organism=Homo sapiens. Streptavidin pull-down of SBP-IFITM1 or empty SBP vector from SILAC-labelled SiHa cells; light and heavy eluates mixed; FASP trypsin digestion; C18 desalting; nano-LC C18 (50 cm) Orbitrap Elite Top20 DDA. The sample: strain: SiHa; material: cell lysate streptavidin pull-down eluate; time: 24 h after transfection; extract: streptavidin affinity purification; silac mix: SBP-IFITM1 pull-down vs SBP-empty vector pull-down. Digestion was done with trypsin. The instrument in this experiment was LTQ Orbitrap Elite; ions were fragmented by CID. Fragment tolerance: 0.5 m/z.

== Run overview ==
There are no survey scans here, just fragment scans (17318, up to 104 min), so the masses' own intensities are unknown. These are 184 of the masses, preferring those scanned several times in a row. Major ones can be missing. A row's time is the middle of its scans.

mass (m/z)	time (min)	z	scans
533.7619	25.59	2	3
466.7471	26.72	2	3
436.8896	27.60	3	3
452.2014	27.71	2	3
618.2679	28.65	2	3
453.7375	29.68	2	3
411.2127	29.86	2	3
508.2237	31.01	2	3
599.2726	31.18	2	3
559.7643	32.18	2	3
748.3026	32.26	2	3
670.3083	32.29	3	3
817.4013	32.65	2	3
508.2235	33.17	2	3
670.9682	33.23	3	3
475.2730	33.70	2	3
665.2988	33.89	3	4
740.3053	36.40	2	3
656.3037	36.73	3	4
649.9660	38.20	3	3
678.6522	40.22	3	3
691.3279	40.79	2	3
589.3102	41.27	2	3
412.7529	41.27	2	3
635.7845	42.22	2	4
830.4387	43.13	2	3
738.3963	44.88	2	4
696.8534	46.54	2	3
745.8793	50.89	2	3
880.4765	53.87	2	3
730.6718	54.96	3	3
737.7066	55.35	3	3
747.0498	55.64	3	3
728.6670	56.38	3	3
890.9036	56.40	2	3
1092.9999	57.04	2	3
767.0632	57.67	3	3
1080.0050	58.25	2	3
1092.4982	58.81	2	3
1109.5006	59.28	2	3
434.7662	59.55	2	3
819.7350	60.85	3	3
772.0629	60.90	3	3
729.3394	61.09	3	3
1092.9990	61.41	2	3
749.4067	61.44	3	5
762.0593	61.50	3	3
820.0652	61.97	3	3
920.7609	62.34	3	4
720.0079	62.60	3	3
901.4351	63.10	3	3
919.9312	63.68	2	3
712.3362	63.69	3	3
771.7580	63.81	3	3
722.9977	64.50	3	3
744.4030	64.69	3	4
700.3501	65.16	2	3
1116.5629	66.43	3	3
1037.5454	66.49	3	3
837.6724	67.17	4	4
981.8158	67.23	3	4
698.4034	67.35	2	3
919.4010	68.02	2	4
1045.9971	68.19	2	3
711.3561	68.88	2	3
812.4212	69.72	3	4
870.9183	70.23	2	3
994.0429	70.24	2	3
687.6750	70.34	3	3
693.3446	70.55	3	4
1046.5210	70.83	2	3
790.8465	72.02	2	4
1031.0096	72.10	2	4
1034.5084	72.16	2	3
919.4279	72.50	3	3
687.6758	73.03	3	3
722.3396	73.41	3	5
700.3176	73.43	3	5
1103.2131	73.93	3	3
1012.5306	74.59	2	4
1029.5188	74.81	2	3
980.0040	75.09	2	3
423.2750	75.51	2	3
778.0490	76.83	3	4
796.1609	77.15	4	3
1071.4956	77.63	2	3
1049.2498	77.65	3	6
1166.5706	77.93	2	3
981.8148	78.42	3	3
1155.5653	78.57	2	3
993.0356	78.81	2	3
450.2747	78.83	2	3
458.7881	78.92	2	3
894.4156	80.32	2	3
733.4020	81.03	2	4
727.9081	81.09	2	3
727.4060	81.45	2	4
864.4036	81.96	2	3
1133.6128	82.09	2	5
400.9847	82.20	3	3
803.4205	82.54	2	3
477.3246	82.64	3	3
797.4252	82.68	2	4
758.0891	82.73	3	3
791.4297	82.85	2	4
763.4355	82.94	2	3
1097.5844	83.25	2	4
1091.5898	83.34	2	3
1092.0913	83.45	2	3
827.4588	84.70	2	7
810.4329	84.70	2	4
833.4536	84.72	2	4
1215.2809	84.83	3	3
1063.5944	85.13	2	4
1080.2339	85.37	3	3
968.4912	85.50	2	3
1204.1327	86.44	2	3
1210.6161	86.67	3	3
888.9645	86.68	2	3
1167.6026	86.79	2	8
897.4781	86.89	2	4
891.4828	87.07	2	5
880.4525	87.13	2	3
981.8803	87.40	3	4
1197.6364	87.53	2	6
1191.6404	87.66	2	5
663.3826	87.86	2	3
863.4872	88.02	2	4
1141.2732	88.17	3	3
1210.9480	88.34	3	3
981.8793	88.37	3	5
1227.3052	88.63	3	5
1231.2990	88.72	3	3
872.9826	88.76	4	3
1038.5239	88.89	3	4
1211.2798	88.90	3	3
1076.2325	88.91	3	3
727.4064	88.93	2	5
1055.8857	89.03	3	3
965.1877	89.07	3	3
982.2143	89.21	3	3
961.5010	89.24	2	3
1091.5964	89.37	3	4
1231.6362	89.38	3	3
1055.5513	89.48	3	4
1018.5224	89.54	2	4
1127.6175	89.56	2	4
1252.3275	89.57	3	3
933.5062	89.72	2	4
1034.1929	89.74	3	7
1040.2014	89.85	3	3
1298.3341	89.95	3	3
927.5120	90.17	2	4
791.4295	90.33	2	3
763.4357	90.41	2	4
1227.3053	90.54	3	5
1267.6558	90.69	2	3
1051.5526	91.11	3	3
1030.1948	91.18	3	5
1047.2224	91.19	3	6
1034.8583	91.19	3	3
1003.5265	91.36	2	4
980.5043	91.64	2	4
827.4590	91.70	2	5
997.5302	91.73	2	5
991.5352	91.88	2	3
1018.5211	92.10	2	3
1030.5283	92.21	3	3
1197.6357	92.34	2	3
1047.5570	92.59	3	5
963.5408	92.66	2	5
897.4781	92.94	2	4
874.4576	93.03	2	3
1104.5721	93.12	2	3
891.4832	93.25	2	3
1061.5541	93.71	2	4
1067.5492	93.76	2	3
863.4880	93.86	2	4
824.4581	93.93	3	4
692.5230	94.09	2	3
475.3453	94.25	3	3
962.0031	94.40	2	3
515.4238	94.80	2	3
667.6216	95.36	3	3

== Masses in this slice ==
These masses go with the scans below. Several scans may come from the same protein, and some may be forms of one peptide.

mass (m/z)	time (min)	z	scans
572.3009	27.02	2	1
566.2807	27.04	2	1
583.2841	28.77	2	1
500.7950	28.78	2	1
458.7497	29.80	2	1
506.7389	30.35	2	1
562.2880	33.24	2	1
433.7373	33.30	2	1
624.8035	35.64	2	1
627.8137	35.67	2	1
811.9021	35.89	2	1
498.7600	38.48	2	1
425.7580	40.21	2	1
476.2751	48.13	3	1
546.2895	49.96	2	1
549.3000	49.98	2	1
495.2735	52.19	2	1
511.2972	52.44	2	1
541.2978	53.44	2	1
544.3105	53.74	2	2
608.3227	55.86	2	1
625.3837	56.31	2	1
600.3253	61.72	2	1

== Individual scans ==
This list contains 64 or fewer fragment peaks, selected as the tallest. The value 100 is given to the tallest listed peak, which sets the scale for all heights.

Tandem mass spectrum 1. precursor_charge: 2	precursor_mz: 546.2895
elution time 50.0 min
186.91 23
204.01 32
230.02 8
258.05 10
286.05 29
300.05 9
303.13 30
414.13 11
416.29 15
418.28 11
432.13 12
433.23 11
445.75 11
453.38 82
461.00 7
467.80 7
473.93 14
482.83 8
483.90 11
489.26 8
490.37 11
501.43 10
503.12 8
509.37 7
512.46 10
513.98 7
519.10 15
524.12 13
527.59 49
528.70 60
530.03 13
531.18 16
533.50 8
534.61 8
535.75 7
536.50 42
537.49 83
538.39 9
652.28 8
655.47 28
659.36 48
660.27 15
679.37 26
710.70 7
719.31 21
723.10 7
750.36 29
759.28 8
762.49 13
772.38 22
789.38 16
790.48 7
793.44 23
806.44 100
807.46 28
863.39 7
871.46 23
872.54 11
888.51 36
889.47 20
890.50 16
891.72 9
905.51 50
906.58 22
Proposed peptides:
1. GEVFNELVGK, very strong
From: Integrin beta-1 (ITGB1, P05556)
Peak labels: 806.44 y7, 537.49 p-H2O^2+, 453.38 y8^2+, 905.51 y8, 659.36 y6, 888.51 b8, 204.01 y2, 303.13 y3, 286.05 b3, 807.46 y7 isotope, 871.46 b8-NH3, 186.91 b2, 906.58 y8 isotope, 772.38 b7-NH3, 889.47 b8 isotope, 789.38 b7, 416.29 y4, 660.27 y6 isotope, 872.54 b8-NH3 isotope, 258.05 a3, 790.48 b7 isotope

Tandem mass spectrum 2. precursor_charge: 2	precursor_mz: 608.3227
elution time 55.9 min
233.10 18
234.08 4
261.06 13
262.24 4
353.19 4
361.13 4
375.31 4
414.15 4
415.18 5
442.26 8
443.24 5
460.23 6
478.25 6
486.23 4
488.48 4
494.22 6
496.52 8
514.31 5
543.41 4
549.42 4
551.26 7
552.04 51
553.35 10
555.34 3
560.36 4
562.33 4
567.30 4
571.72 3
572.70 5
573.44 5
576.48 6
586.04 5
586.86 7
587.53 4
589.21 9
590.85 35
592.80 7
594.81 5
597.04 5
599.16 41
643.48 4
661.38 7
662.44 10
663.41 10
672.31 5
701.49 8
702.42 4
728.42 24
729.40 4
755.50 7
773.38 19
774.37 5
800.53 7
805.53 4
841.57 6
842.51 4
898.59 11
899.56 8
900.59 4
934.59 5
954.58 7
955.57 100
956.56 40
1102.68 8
Proposed peptides:
1. IFGGLDM[+15.9949]LAEK[+6.0201], very strong
From: Acidic leucine-rich nuclear phosphoprotein 32 family member B (ANP32B, Q92688)
Peak labels: 955.57 y9, 552.04 y10^2+, 599.16 p-H2O^2+, 956.56 y9 isotope, 728.42 y6, 233.10 a2, 261.06 b2, 898.59 y8, 1102.68 y10, 841.57 y7, 934.59 b9, 729.40 y6 isotope, 353.19 y3, 375.31 b4, 488.48 b5, 842.51 y7 isotope

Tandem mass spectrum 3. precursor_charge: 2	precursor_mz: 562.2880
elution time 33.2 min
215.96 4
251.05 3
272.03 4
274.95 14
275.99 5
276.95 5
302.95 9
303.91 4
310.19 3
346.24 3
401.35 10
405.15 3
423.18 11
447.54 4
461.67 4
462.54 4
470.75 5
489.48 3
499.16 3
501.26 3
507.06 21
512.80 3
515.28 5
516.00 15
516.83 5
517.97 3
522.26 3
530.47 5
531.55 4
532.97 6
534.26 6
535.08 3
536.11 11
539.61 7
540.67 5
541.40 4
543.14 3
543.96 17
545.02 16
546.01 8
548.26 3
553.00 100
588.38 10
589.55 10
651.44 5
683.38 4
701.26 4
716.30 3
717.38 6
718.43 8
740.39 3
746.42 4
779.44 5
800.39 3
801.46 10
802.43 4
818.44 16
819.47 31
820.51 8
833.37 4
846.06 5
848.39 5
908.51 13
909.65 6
Proposed peptides:
1. SQEQEVLER[+6.0201], moderate
From: Apoptotic chromatin condensation inducer in the nucleus (ACIN1, Q9UKV3), if the peptide is right
Peak labels: 553.00 p-H2O^2+, 908.51 y7, 423.18 y3, 909.65 y7 isotope, 779.44 y6, 651.44 y5, 683.38 b6-H2O, 215.96 b2, 701.26 b6, 310.19 y2, 522.26 y4

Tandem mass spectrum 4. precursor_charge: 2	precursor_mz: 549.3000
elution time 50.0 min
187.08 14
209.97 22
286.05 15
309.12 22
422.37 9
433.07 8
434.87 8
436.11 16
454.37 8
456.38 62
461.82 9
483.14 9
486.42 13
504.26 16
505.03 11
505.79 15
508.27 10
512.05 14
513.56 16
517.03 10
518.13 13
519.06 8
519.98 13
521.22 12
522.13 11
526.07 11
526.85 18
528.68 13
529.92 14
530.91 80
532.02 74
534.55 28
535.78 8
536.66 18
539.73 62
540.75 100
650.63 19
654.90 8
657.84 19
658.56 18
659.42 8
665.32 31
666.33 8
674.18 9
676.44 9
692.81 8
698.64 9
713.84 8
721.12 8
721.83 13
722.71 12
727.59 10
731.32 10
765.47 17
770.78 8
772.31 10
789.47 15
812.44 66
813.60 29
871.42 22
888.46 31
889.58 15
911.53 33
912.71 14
Compared with scan 1, the neutral mass is about 6.02 Da heavier. The peaks in common include scan 1's b2, b3, b7 and b8. Moved by the same mass: scan 1's y2 to 209.97, y3 to 309.12, y4 to 422.37, y6 to 665.32, y7 to 812.44.
Proposed peptides:
1. GEVFNELVGK[+6.0201], very strong
From: Integrin beta-1 (ITGB1, P05556)
Peak labels: 540.75 p-H2O^2+, 812.44 y7, 456.38 y8^2+, 911.53 y8, 888.46 b8, 665.32 y6, 813.60 y7 isotope, 309.12 y3, 209.97 y2, 871.42 b8-NH3, 789.47 b7, 889.58 b8 isotope, 286.05 b3, 912.71 y8 isotope, 187.08 b2, 772.31 b7-NH3, 676.44 b6, 422.37 y4, 433.07 b4, 666.33 y6 isotope

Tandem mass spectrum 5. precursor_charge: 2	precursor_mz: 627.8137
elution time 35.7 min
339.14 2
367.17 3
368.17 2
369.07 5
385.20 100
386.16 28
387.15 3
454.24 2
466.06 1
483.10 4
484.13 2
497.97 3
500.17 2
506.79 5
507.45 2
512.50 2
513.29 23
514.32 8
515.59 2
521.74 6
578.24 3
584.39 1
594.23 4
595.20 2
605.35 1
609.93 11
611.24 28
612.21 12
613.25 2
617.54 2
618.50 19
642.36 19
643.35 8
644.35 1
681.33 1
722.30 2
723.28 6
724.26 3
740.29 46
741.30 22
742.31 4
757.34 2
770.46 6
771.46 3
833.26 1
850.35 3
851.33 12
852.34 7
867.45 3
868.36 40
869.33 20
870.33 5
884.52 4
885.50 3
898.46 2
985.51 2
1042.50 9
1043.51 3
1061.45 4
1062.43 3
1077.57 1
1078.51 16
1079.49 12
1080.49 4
Proposed peptides:
1. VIGSGC[+57.0215]NLDSAR[+6.0201], moderate
From: L-lactate dehydrogenase A chain (LDHA, P00338) (or a close relative), if the peptide is right
Peak labels: 1042.50 y10, 521.74 y10^2+, 578.24 y11^2+, 1043.51 y10 isotope, 454.24 y4

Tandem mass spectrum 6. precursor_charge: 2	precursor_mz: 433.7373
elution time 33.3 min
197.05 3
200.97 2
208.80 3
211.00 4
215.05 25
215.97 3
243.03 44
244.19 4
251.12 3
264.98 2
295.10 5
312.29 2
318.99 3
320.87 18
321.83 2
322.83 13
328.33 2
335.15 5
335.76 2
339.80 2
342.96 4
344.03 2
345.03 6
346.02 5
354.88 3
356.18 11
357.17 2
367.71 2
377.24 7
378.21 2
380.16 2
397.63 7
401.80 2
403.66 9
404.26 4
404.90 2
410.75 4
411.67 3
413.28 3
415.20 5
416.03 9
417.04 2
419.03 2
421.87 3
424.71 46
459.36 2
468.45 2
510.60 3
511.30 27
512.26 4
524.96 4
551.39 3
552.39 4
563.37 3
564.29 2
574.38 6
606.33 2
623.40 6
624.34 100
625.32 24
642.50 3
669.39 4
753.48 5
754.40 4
Proposed peptides:
1. LELSENR[+6.0201], very strong
From: Acidic leucine-rich nuclear phosphoprotein 32 family member B (ANP32B, Q92688)
Peak labels: 624.34 y5, 424.71 p-H2O^2+, 243.03 b2, 511.30 y4, 215.05 a2, 625.32 y5 isotope, 356.18 b3, 753.48 y6, 295.10 y2, 512.26 y4 isotope, 669.39 b6-NH3, 357.17 b3 isotope

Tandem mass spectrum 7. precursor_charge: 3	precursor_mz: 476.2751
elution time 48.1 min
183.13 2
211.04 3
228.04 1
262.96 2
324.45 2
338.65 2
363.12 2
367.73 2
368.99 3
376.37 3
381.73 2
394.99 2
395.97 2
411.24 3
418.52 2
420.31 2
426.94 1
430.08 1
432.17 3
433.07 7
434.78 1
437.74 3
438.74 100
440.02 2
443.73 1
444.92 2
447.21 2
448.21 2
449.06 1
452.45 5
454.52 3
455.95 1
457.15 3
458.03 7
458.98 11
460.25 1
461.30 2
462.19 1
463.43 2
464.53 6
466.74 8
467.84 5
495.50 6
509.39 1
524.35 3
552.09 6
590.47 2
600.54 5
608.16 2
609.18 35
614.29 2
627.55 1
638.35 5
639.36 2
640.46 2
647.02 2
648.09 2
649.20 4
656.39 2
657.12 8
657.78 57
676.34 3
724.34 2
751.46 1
Proposed peptides:
1. LPNLTHLNLSGNK[+6.0201], very strong
From: Acidic leucine-rich nuclear phosphoprotein 32 family member B (ANP32B, Q92688)
Peak labels: 438.74 y12^3+, 657.78 y12^2+, 609.18 y11^2+, 495.50 y9^2+, 638.35 y6, 452.45 b8^2+, 411.24 y4, 676.34 b6, 376.37 y7^2+, 524.35 y5, 639.36 y6 isotope

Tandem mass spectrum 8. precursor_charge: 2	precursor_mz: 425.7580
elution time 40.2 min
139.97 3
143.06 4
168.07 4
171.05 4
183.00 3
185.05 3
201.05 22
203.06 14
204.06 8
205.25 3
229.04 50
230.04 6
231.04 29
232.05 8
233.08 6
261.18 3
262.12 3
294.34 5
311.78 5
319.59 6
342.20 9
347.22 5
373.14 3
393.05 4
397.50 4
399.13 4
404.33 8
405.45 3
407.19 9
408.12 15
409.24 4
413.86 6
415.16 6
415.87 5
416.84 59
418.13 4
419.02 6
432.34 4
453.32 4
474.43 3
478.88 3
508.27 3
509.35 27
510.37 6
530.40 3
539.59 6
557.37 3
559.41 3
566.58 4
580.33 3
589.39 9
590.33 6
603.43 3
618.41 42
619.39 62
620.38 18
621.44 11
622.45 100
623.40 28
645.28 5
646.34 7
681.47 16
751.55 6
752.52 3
Proposed peptides:
1. VELSQLR[+6.0201], strong
From: Large ribosomal subunit protein uL29 (RPL35, P42766) (or a close relative)
Peak labels: 622.45 y5, 416.84 p-H2O^2+, 229.04 b2, 623.40 y5 isotope, 509.35 y4, 201.05 a2, 342.20 b3, 404.33 y3-H2O, 751.55 y6, 510.37 y4 isotope, 294.34 y2, 557.37 b5, 752.52 y6 isotope, 405.45 y3-H2O isotope

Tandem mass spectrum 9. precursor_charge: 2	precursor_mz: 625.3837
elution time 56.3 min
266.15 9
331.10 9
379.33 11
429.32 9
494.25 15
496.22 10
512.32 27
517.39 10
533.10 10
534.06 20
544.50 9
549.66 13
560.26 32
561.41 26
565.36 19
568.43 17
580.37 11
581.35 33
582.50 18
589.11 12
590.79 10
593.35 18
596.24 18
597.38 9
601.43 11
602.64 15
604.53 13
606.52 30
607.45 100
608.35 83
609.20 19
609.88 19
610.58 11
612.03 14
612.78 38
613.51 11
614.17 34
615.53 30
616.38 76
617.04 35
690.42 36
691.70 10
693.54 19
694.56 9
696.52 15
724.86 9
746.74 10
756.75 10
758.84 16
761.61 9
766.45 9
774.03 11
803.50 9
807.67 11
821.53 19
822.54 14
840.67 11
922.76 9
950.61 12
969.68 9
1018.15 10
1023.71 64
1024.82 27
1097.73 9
Proposed peptides:
1. LITTQQWLIK[+6.0201], very strong
From: ATP synthase F(0) complex subunit a (MT-ATP6, P00846)
Peak labels: 616.38 p-H2O^2+, 1023.71 y8, 1024.82 y8 isotope, 512.32 y8^2+, 821.53 y6, 693.54 y5, 565.36 y4, 379.33 y3, 922.76 y7, 694.56 y5 isotope, 429.32 b4, 266.15 y2, 1097.73 b9

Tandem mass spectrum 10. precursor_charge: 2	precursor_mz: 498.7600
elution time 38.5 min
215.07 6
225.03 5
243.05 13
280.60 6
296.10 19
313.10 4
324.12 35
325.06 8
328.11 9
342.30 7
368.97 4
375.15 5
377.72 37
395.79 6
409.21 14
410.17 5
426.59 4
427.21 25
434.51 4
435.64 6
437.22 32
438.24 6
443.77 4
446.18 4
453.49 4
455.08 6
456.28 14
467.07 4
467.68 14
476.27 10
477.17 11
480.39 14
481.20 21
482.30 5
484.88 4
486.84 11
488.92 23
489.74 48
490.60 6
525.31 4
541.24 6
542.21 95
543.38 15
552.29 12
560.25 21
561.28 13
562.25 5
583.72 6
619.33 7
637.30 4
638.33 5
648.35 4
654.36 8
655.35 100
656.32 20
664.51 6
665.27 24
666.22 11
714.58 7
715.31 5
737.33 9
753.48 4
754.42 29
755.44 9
Proposed peptides:
1. ELVLDNC[+57.0215]K[+6.0201], very strong
From: Acidic leucine-rich nuclear phosphoprotein 32 family member B (ANP32B, Q92688)
Peak labels: 655.35 y5, 542.21 y4, 489.74 p-H2O^2+, 377.72 y6^2+, 324.12 b3-H2O, 437.22 b4-H2O, 754.42 y6, 427.21 y3, 656.32 y5 isotope, 296.10 y2-NH3, 543.38 y4 isotope, 409.21 y3-H2O, 243.05 b2, 552.29 b5-H2O, 328.11 y5^2+, 755.44 y6 isotope, 737.33 y6-NH3, 342.30 b3, 438.24 b4-H2O isotope, 215.07 a2, 638.33 y5-NH3, 313.10 y2, 637.30 y5-H2O, 525.31 y4-NH3

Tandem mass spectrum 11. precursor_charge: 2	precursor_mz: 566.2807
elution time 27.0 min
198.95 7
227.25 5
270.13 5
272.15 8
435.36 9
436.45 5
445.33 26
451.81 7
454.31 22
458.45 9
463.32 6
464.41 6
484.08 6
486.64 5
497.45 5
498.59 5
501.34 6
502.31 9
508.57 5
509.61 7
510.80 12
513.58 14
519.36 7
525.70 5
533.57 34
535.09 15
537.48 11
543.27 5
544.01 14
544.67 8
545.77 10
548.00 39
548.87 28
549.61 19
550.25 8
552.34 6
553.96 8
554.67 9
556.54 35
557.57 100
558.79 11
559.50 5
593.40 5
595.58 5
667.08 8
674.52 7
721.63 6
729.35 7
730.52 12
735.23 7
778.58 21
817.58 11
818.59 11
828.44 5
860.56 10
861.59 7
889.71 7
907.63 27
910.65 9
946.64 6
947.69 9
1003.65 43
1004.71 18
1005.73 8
Proposed peptides:
1. KGESGQSWPR, very strong
From: Prostaglandin E synthase 3 (PTGES3, Q15185)
Peak labels: 557.57 p-H2O^2+, 1003.65 y9, 1004.71 y9 isotope, 730.52 y6, 817.58 y7, 860.56 b8, 458.45 y3, 502.31 y9^2+, 861.59 b8 isotope, 674.52 b7, 946.64 y8, 559.50 a6

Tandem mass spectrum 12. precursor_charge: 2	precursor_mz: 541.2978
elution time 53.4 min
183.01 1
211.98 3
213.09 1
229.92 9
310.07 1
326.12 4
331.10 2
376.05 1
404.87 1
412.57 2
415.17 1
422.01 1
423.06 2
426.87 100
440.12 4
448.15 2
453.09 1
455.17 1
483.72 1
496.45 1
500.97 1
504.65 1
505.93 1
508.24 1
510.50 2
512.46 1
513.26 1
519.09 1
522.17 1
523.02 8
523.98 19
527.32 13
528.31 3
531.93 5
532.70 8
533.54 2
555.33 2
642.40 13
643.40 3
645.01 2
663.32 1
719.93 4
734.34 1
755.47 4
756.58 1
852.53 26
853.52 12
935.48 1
Proposed peptides:
1. DNPLDPVLAK, very strong
From: Leucine-rich repeat-containing protein 59 (LRRC59, Q96AG4)
Peak labels: 426.87 y8^2+, 852.53 y8, 642.40 y6, 527.32 y5, 853.52 y8 isotope, 229.92 b2, 755.47 y7, 440.12 b4, 528.31 y5 isotope, 643.40 y6 isotope, 211.98 b2-H2O, 510.50 y5-NH3, 756.58 y7 isotope

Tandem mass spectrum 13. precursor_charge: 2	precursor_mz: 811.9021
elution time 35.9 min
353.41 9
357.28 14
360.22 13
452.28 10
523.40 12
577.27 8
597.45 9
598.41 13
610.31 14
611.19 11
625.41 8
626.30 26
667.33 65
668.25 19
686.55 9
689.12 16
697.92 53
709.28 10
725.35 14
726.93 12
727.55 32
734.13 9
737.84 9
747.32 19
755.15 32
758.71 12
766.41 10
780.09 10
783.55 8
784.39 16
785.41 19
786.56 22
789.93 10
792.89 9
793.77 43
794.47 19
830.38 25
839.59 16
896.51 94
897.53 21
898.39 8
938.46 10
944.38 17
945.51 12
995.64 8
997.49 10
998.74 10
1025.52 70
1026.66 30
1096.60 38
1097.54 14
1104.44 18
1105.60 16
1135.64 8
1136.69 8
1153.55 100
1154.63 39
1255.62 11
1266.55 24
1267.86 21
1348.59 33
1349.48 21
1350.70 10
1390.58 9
Proposed peptides:
1. VEQLGAEGNVEESQK[+6.0201], very strong
From: Putative RNA-binding protein Luc7-like 2 (LUC7L2, Q9Y383)
Peak labels: 1153.55 y11, 896.51 y8, 1025.52 y9, 697.92 y13^2+, 1154.63 y11 isotope, 1096.60 y10, 727.55 b7, 1026.66 y9 isotope, 626.30 y5, 1266.55 y12, 897.53 y8 isotope, 784.39 b8, 839.59 y7, 357.28 b3, 725.35 y6, 1097.54 y10 isotope, 598.41 b6, 1255.62 b12, 997.49 b10, 452.28 b4-H2O, 766.41 b8-H2O, 577.27 y11^2+

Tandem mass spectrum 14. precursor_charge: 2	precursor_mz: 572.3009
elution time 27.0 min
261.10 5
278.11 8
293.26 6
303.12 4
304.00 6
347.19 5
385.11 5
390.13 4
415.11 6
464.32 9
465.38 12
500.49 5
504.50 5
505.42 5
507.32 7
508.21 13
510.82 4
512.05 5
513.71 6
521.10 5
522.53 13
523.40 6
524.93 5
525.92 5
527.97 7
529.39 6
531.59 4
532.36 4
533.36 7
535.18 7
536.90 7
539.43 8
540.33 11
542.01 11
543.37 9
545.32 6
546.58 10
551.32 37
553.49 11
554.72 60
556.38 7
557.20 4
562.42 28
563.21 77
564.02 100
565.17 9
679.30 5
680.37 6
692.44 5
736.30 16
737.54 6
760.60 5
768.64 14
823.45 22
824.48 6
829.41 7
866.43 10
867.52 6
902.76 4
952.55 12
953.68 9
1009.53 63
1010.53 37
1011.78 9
Proposed peptides:
1. K[+6.0201]GESGQSWPR[+6.0201], very strong
From: Prostaglandin E synthase 3 (PTGES3, Q15185)
Peak labels: 563.21 p-H2O^2+, 1009.53 y9, 1010.53 y9 isotope, 551.32 y4, 823.45 y7, 736.30 y6, 952.55 y8, 465.38 b5, 866.43 b8, 953.68 y8 isotope, 464.32 y3, 278.11 y2, 533.36 y4-H2O, 867.52 b8 isotope, 680.37 b7, 824.48 y7 isotope, 293.26 a3, 679.30 y5, 303.12 b3-H2O

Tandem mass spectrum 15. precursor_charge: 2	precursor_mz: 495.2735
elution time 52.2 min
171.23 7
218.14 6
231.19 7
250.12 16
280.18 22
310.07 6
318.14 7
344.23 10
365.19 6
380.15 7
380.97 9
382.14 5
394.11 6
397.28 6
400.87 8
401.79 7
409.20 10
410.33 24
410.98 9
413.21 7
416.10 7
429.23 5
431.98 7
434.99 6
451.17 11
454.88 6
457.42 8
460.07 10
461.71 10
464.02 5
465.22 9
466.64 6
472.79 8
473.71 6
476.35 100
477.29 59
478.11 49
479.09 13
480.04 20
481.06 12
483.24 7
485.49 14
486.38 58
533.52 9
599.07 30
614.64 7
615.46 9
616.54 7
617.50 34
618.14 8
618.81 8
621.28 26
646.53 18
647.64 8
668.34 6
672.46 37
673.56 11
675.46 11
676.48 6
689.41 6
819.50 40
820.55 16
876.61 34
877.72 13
Proposed peptides:
1. IGFGSFVEK[+6.0201], strong
From: Integrin beta-1 (ITGB1, P05556) (or a close relative)
Peak labels: 486.38 p-H2O^2+, 819.50 y7, 672.46 y6, 876.61 y8, 410.33 y7^2+, 820.55 y7 isotope, 877.72 y8 isotope, 673.56 y6 isotope, 615.46 y5, 171.23 b2, 318.14 b3

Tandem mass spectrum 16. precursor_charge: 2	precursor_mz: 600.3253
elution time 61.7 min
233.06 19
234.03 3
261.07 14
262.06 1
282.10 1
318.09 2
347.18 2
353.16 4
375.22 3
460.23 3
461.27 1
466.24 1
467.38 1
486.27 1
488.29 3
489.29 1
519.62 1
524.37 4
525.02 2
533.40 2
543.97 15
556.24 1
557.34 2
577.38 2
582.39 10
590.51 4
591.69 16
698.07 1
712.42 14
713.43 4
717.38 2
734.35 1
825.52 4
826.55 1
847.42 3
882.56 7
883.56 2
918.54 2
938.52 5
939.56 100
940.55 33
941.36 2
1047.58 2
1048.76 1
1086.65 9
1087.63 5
Against scan 2, the neutral mass is about 15.99 Da lighter. The peaks in common include that scan's b2, b4, b5 and y3. Moved by the same mass: scan 2's b9 to 918.54, y6 to 712.42, y7 to 825.52, y8 to 882.56, y9 to 939.56.
Proposed peptides:
1. IFGGLDMLAEK[+6.0201], very strong
From: Acidic leucine-rich nuclear phosphoprotein 32 family member B (ANP32B, Q92688)
Peak labels: 939.56 y9, 940.55 y9 isotope, 233.06 a2, 591.69 p-H2O^2+, 543.97 y10^2+, 261.07 b2, 712.42 y6, 1086.65 y10, 882.56 y8, 1087.63 y10 isotope, 825.52 y7, 713.43 y6 isotope, 353.16 y3, 488.29 b5, 375.22 b4, 847.42 b8, 1047.58 b10, 717.38 b7-NH3, 918.54 b9, 883.56 y8 isotope, 1048.76 b10 isotope, 826.55 y7 isotope, 489.29 b5 isotope

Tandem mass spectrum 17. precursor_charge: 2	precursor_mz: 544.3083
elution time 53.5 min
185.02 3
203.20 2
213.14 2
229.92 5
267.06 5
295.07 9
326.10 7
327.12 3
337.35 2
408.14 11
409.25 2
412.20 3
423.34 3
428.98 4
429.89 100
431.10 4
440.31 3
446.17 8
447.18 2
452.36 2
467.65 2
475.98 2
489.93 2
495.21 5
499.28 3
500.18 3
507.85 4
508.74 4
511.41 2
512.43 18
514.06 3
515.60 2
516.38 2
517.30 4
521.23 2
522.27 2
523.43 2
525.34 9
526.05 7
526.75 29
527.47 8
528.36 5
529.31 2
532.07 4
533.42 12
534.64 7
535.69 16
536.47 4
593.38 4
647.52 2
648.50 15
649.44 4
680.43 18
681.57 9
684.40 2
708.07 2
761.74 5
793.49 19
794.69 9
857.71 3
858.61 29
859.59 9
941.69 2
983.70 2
Compared with scan 12, this peptide measures about 6.02 Da heavier. Shared peaks include scan 12's b4. Moved by the same mass, divided by the ion's charge: scan 12's y5 to 533.42, y6 to 648.50, y8 to 858.61, y8^2+ to 429.89.
Proposed peptides:
1. DNPLDPVLAK[+6.0201], very strong
From: Leucine-rich repeat-containing protein 59 (LRRC59, Q96AG4)
Peak labels: 429.89 y8^2+, 858.61 y8, 535.69 p-H2O^2+, 648.50 y6, 533.42 y5, 859.59 y8 isotope, 649.44 y6 isotope, 440.31 b4, 423.34 b4-NH3, 412.20 a4, 213.14 b2-NH3, 337.35 y3

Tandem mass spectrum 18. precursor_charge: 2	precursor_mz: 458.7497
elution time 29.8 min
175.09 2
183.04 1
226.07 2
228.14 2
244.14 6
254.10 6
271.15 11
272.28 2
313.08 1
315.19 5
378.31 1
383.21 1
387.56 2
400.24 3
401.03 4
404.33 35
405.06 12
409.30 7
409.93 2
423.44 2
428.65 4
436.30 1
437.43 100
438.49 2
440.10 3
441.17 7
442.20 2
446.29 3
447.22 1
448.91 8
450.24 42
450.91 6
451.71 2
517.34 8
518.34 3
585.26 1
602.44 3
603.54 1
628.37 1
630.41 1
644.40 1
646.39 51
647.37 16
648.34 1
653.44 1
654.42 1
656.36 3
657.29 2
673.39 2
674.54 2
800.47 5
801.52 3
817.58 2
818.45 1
Proposed peptides:
1. VK[+43.0058]EAMAPK, strong
From: Beta-casein (CSN2, P02666, Bos taurus), a common contaminant
Peak labels: 646.39 y6, 450.24 p-H2O^2+, 647.37 y6 isotope, 271.15 b2, 517.34 y5, 409.30 y7^2+, 254.10 b2-NH3, 244.14 y2, 315.19 y3, 800.47 y7-NH3, 656.36 b6-NH3, 400.24 b3, 602.44 b5, 801.52 y7-NH3 isotope, 446.29 y4, 518.34 y5 isotope, 657.29 b6-NH3 isotope, 603.54 b5 isotope, 447.22 y4 isotope

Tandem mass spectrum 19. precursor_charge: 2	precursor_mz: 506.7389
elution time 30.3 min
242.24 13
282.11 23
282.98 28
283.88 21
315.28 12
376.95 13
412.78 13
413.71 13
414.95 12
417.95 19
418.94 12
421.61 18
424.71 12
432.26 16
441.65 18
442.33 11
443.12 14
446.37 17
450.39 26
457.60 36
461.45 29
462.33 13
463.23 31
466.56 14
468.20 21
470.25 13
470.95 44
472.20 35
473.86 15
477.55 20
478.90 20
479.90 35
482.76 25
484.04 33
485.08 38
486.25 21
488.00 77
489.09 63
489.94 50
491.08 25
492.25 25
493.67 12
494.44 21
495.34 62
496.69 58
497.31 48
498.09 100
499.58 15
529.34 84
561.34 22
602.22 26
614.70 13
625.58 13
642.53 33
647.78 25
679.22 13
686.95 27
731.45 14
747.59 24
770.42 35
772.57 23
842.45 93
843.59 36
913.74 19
Proposed peptides: none found

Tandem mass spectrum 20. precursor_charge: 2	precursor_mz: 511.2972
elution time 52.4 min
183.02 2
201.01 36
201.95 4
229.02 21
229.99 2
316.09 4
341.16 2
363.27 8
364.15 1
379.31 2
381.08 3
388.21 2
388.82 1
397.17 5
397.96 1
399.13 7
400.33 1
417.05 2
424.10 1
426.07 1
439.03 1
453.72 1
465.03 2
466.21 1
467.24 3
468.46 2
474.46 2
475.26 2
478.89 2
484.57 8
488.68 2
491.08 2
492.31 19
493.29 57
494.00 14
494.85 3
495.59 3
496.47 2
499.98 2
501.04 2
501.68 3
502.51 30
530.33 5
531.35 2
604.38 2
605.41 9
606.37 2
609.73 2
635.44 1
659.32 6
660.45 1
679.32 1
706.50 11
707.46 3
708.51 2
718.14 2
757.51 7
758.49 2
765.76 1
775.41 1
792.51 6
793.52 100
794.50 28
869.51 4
Proposed peptides:
1. DLSTIEPLK[+6.0201], weak
2. DISTLEPLK[+6.0201], weak
These differ only by I and L, which have the same mass.
From: Acidic leucine-rich nuclear phosphoprotein 32 family member B (ANP32B, Q92688) (or a close relative)
Peak labels for the first candidate: 793.52 y7, 201.01 a2, 502.51 p-H2O^2+, 794.50 y7 isotope, 229.02 b2, 492.31 y4, 706.50 y6, 605.41 y5, 363.27 y3, 399.13 b4-H2O, 659.32 b6, 530.33 b5, 316.09 b3, 869.51 b8, 707.46 y6 isotope, 606.37 y5 isotope, 531.35 b5 isotope, 660.45 b6 isotope, 364.15 y3 isotope

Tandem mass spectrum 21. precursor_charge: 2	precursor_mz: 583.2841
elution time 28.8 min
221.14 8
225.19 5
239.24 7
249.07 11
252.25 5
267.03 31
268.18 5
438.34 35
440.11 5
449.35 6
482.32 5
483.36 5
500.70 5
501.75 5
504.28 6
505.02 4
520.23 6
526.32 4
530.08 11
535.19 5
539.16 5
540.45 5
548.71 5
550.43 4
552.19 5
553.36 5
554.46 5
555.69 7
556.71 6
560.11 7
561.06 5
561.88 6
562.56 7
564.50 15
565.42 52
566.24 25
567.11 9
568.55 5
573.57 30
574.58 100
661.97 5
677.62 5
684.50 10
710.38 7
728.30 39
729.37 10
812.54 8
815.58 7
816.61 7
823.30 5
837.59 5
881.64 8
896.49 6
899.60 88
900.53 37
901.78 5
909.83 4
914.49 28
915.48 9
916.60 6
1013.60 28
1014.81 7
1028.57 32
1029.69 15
Proposed peptides:
1. HESQMDSVVK[+6.0201], very strong
From: Receptor expression-enhancing protein 5 (REEP5, Q00765)
Peak labels: 574.58 p-H2O^2+, 899.60 y8, 728.30 b6, 900.53 y8 isotope, 438.34 y4, 1028.57 y9, 267.03 b2, 1013.60 b9, 914.49 b8, 1029.69 y9 isotope, 249.07 b2-H2O, 684.50 y6, 729.37 b6 isotope, 915.48 b8 isotope, 812.54 y7, 881.64 y8-H2O, 239.24 a2, 710.38 b6-H2O, 896.49 b8-H2O, 252.25 y2, 482.32 b4

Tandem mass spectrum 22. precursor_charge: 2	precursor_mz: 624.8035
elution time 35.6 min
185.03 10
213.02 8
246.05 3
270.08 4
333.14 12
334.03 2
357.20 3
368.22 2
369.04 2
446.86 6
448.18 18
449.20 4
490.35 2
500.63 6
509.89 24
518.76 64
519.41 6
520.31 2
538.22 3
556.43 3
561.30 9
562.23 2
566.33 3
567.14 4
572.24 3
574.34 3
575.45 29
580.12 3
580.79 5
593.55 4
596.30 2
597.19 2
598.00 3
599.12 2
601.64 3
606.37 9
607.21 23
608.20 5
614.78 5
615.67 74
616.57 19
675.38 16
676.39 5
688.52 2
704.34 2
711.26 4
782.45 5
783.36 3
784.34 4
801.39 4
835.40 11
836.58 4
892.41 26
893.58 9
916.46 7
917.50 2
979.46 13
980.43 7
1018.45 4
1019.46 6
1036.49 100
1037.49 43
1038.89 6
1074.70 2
Proposed peptides:
1. VIGSGC[+57.0215]NLDSAR, very strong
From: L-lactate dehydrogenase A chain (LDHA, P00338) (or a close relative)
Peak labels: 1036.49 y10, 615.67 p-H2O^2+, 518.76 y10^2+, 1037.49 y10 isotope, 575.45 y11^2+, 892.41 y8, 509.89 y10-H2O^2+, 448.18 y4, 675.38 y6, 979.46 y9, 333.14 y3, 835.40 y7, 893.58 y8 isotope, 561.30 y5, 980.43 y9 isotope, 916.46 b9, 446.86 y8^2+, 1019.46 y10-NH3, 676.39 y6 isotope, 1018.45 y10-H2O, 801.39 b8, 449.20 y4 isotope, 836.58 y7 isotope, 784.34 b8-NH3, 357.20 b4, 574.34 b6, 246.05 y2, 562.23 y5 isotope, 917.50 b9 isotope, 490.35 y9^2+

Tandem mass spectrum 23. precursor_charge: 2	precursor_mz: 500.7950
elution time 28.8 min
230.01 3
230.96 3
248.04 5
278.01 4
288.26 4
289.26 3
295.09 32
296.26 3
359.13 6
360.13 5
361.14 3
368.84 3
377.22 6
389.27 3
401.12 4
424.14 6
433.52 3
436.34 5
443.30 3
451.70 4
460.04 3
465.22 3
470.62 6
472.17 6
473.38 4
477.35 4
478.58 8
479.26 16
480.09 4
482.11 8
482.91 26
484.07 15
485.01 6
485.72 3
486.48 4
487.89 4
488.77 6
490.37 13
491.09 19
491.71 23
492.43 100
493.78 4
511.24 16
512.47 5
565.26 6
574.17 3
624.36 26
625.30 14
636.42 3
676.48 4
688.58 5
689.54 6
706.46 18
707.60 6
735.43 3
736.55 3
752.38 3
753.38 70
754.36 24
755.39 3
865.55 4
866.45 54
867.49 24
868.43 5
Against scan 6, this peptide measures about 134.12 Da heavier. The peaks in common include that scan's y2, y4, y5 and y6. Shifted by that mass: scan 6's b2 to 377.22 (b3 here), b3 to 490.37 (b4 here).
Proposed peptides:
1. K[+6.0201]LELSENR[+6.0201], very strong
From: Acidic leucine-rich nuclear phosphoprotein 32 family member B (ANP32B, Q92688)
Peak labels: 753.38 y6, 866.45 y7, 295.09 y2, 624.36 y5, 867.49 y7 isotope, 754.36 y6 isotope, 491.71 p-H2O^2+, 706.46 b6, 511.24 y4, 490.37 b4, 707.60 b6 isotope, 377.22 b3, 424.14 y3, 359.13 b3-H2O, 735.43 y6-H2O

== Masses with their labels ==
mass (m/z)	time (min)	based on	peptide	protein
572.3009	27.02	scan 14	K[+6.0201]GESGQSWPR[+6.0201]	PTGES3
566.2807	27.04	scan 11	KGESGQSWPR	PTGES3
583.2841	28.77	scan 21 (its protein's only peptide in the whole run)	HESQMDSVVK[+6.0201]	REEP5 (rests on one peptide)
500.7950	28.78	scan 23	K[+6.0201]LELSENR[+6.0201]	ANP32B
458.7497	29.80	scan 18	VK[+43.0058]EAMAPK	CSN2 of Bos taurus, a contaminant
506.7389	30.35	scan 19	unknown	-
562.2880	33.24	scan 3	SQEQEVLER[+6.0201] (uncertain)	ACIN1, if the peptide is right
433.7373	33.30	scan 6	LELSENR[+6.0201]	ANP32B
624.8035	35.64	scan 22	VIGSGC[+57.0215]NLDSAR	LDHA (or a close relative)
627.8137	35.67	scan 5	VIGSGC[+57.0215]NLDSAR[+6.0201] (uncertain)	LDHA (or a close relative), if the peptide is right
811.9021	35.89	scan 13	VEQLGAEGNVEESQK[+6.0201]	LUC7L2
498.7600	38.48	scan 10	ELVLDNC[+57.0215]K[+6.0201]	ANP32B
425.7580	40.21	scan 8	VELSQLR[+6.0201]	RPL35 (or a close relative)
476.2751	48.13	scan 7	LPNLTHLNLSGNK[+6.0201]	ANP32B
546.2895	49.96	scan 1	GEVFNELVGK	ITGB1
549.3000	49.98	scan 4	GEVFNELVGK[+6.0201]	ITGB1
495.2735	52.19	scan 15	IGFGSFVEK[+6.0201]	ITGB1 (or a close relative)
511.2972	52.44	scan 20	DLSTIEPLK[+6.0201] (I or L uncertain)	ANP32B (or a close relative)
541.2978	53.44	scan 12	DNPLDPVLAK	LRRC59
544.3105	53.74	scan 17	DNPLDPVLAK[+6.0201]	LRRC59
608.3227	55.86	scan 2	IFGGLDM[+15.9949]LAEK[+6.0201]	ANP32B
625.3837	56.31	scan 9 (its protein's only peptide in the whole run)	LITTQQWLIK[+6.0201]	MT-ATP6 (rests on one peptide)
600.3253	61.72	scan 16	IFGGLDMLAEK[+6.0201]	ANP32B

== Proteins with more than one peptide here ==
- Scans 1, 4 and 15: 2 peptides of Integrin beta-1 (ITGB1, P05556). These scans cover residues 182-190 and 229-238 of its 798 residues. 1 of the peptides could also come from a close relative.
- Scans 2, 6, 7, 10, 16, 20 and 23: 6 peptides of Acidic leucine-rich nuclear phosphoprotein 32 family member B (ANP32B, Q92688). These scans cover residues 21-28, 68-99 and 102-110 of its 251 residues. 1 of the peptides could also come from a close relative.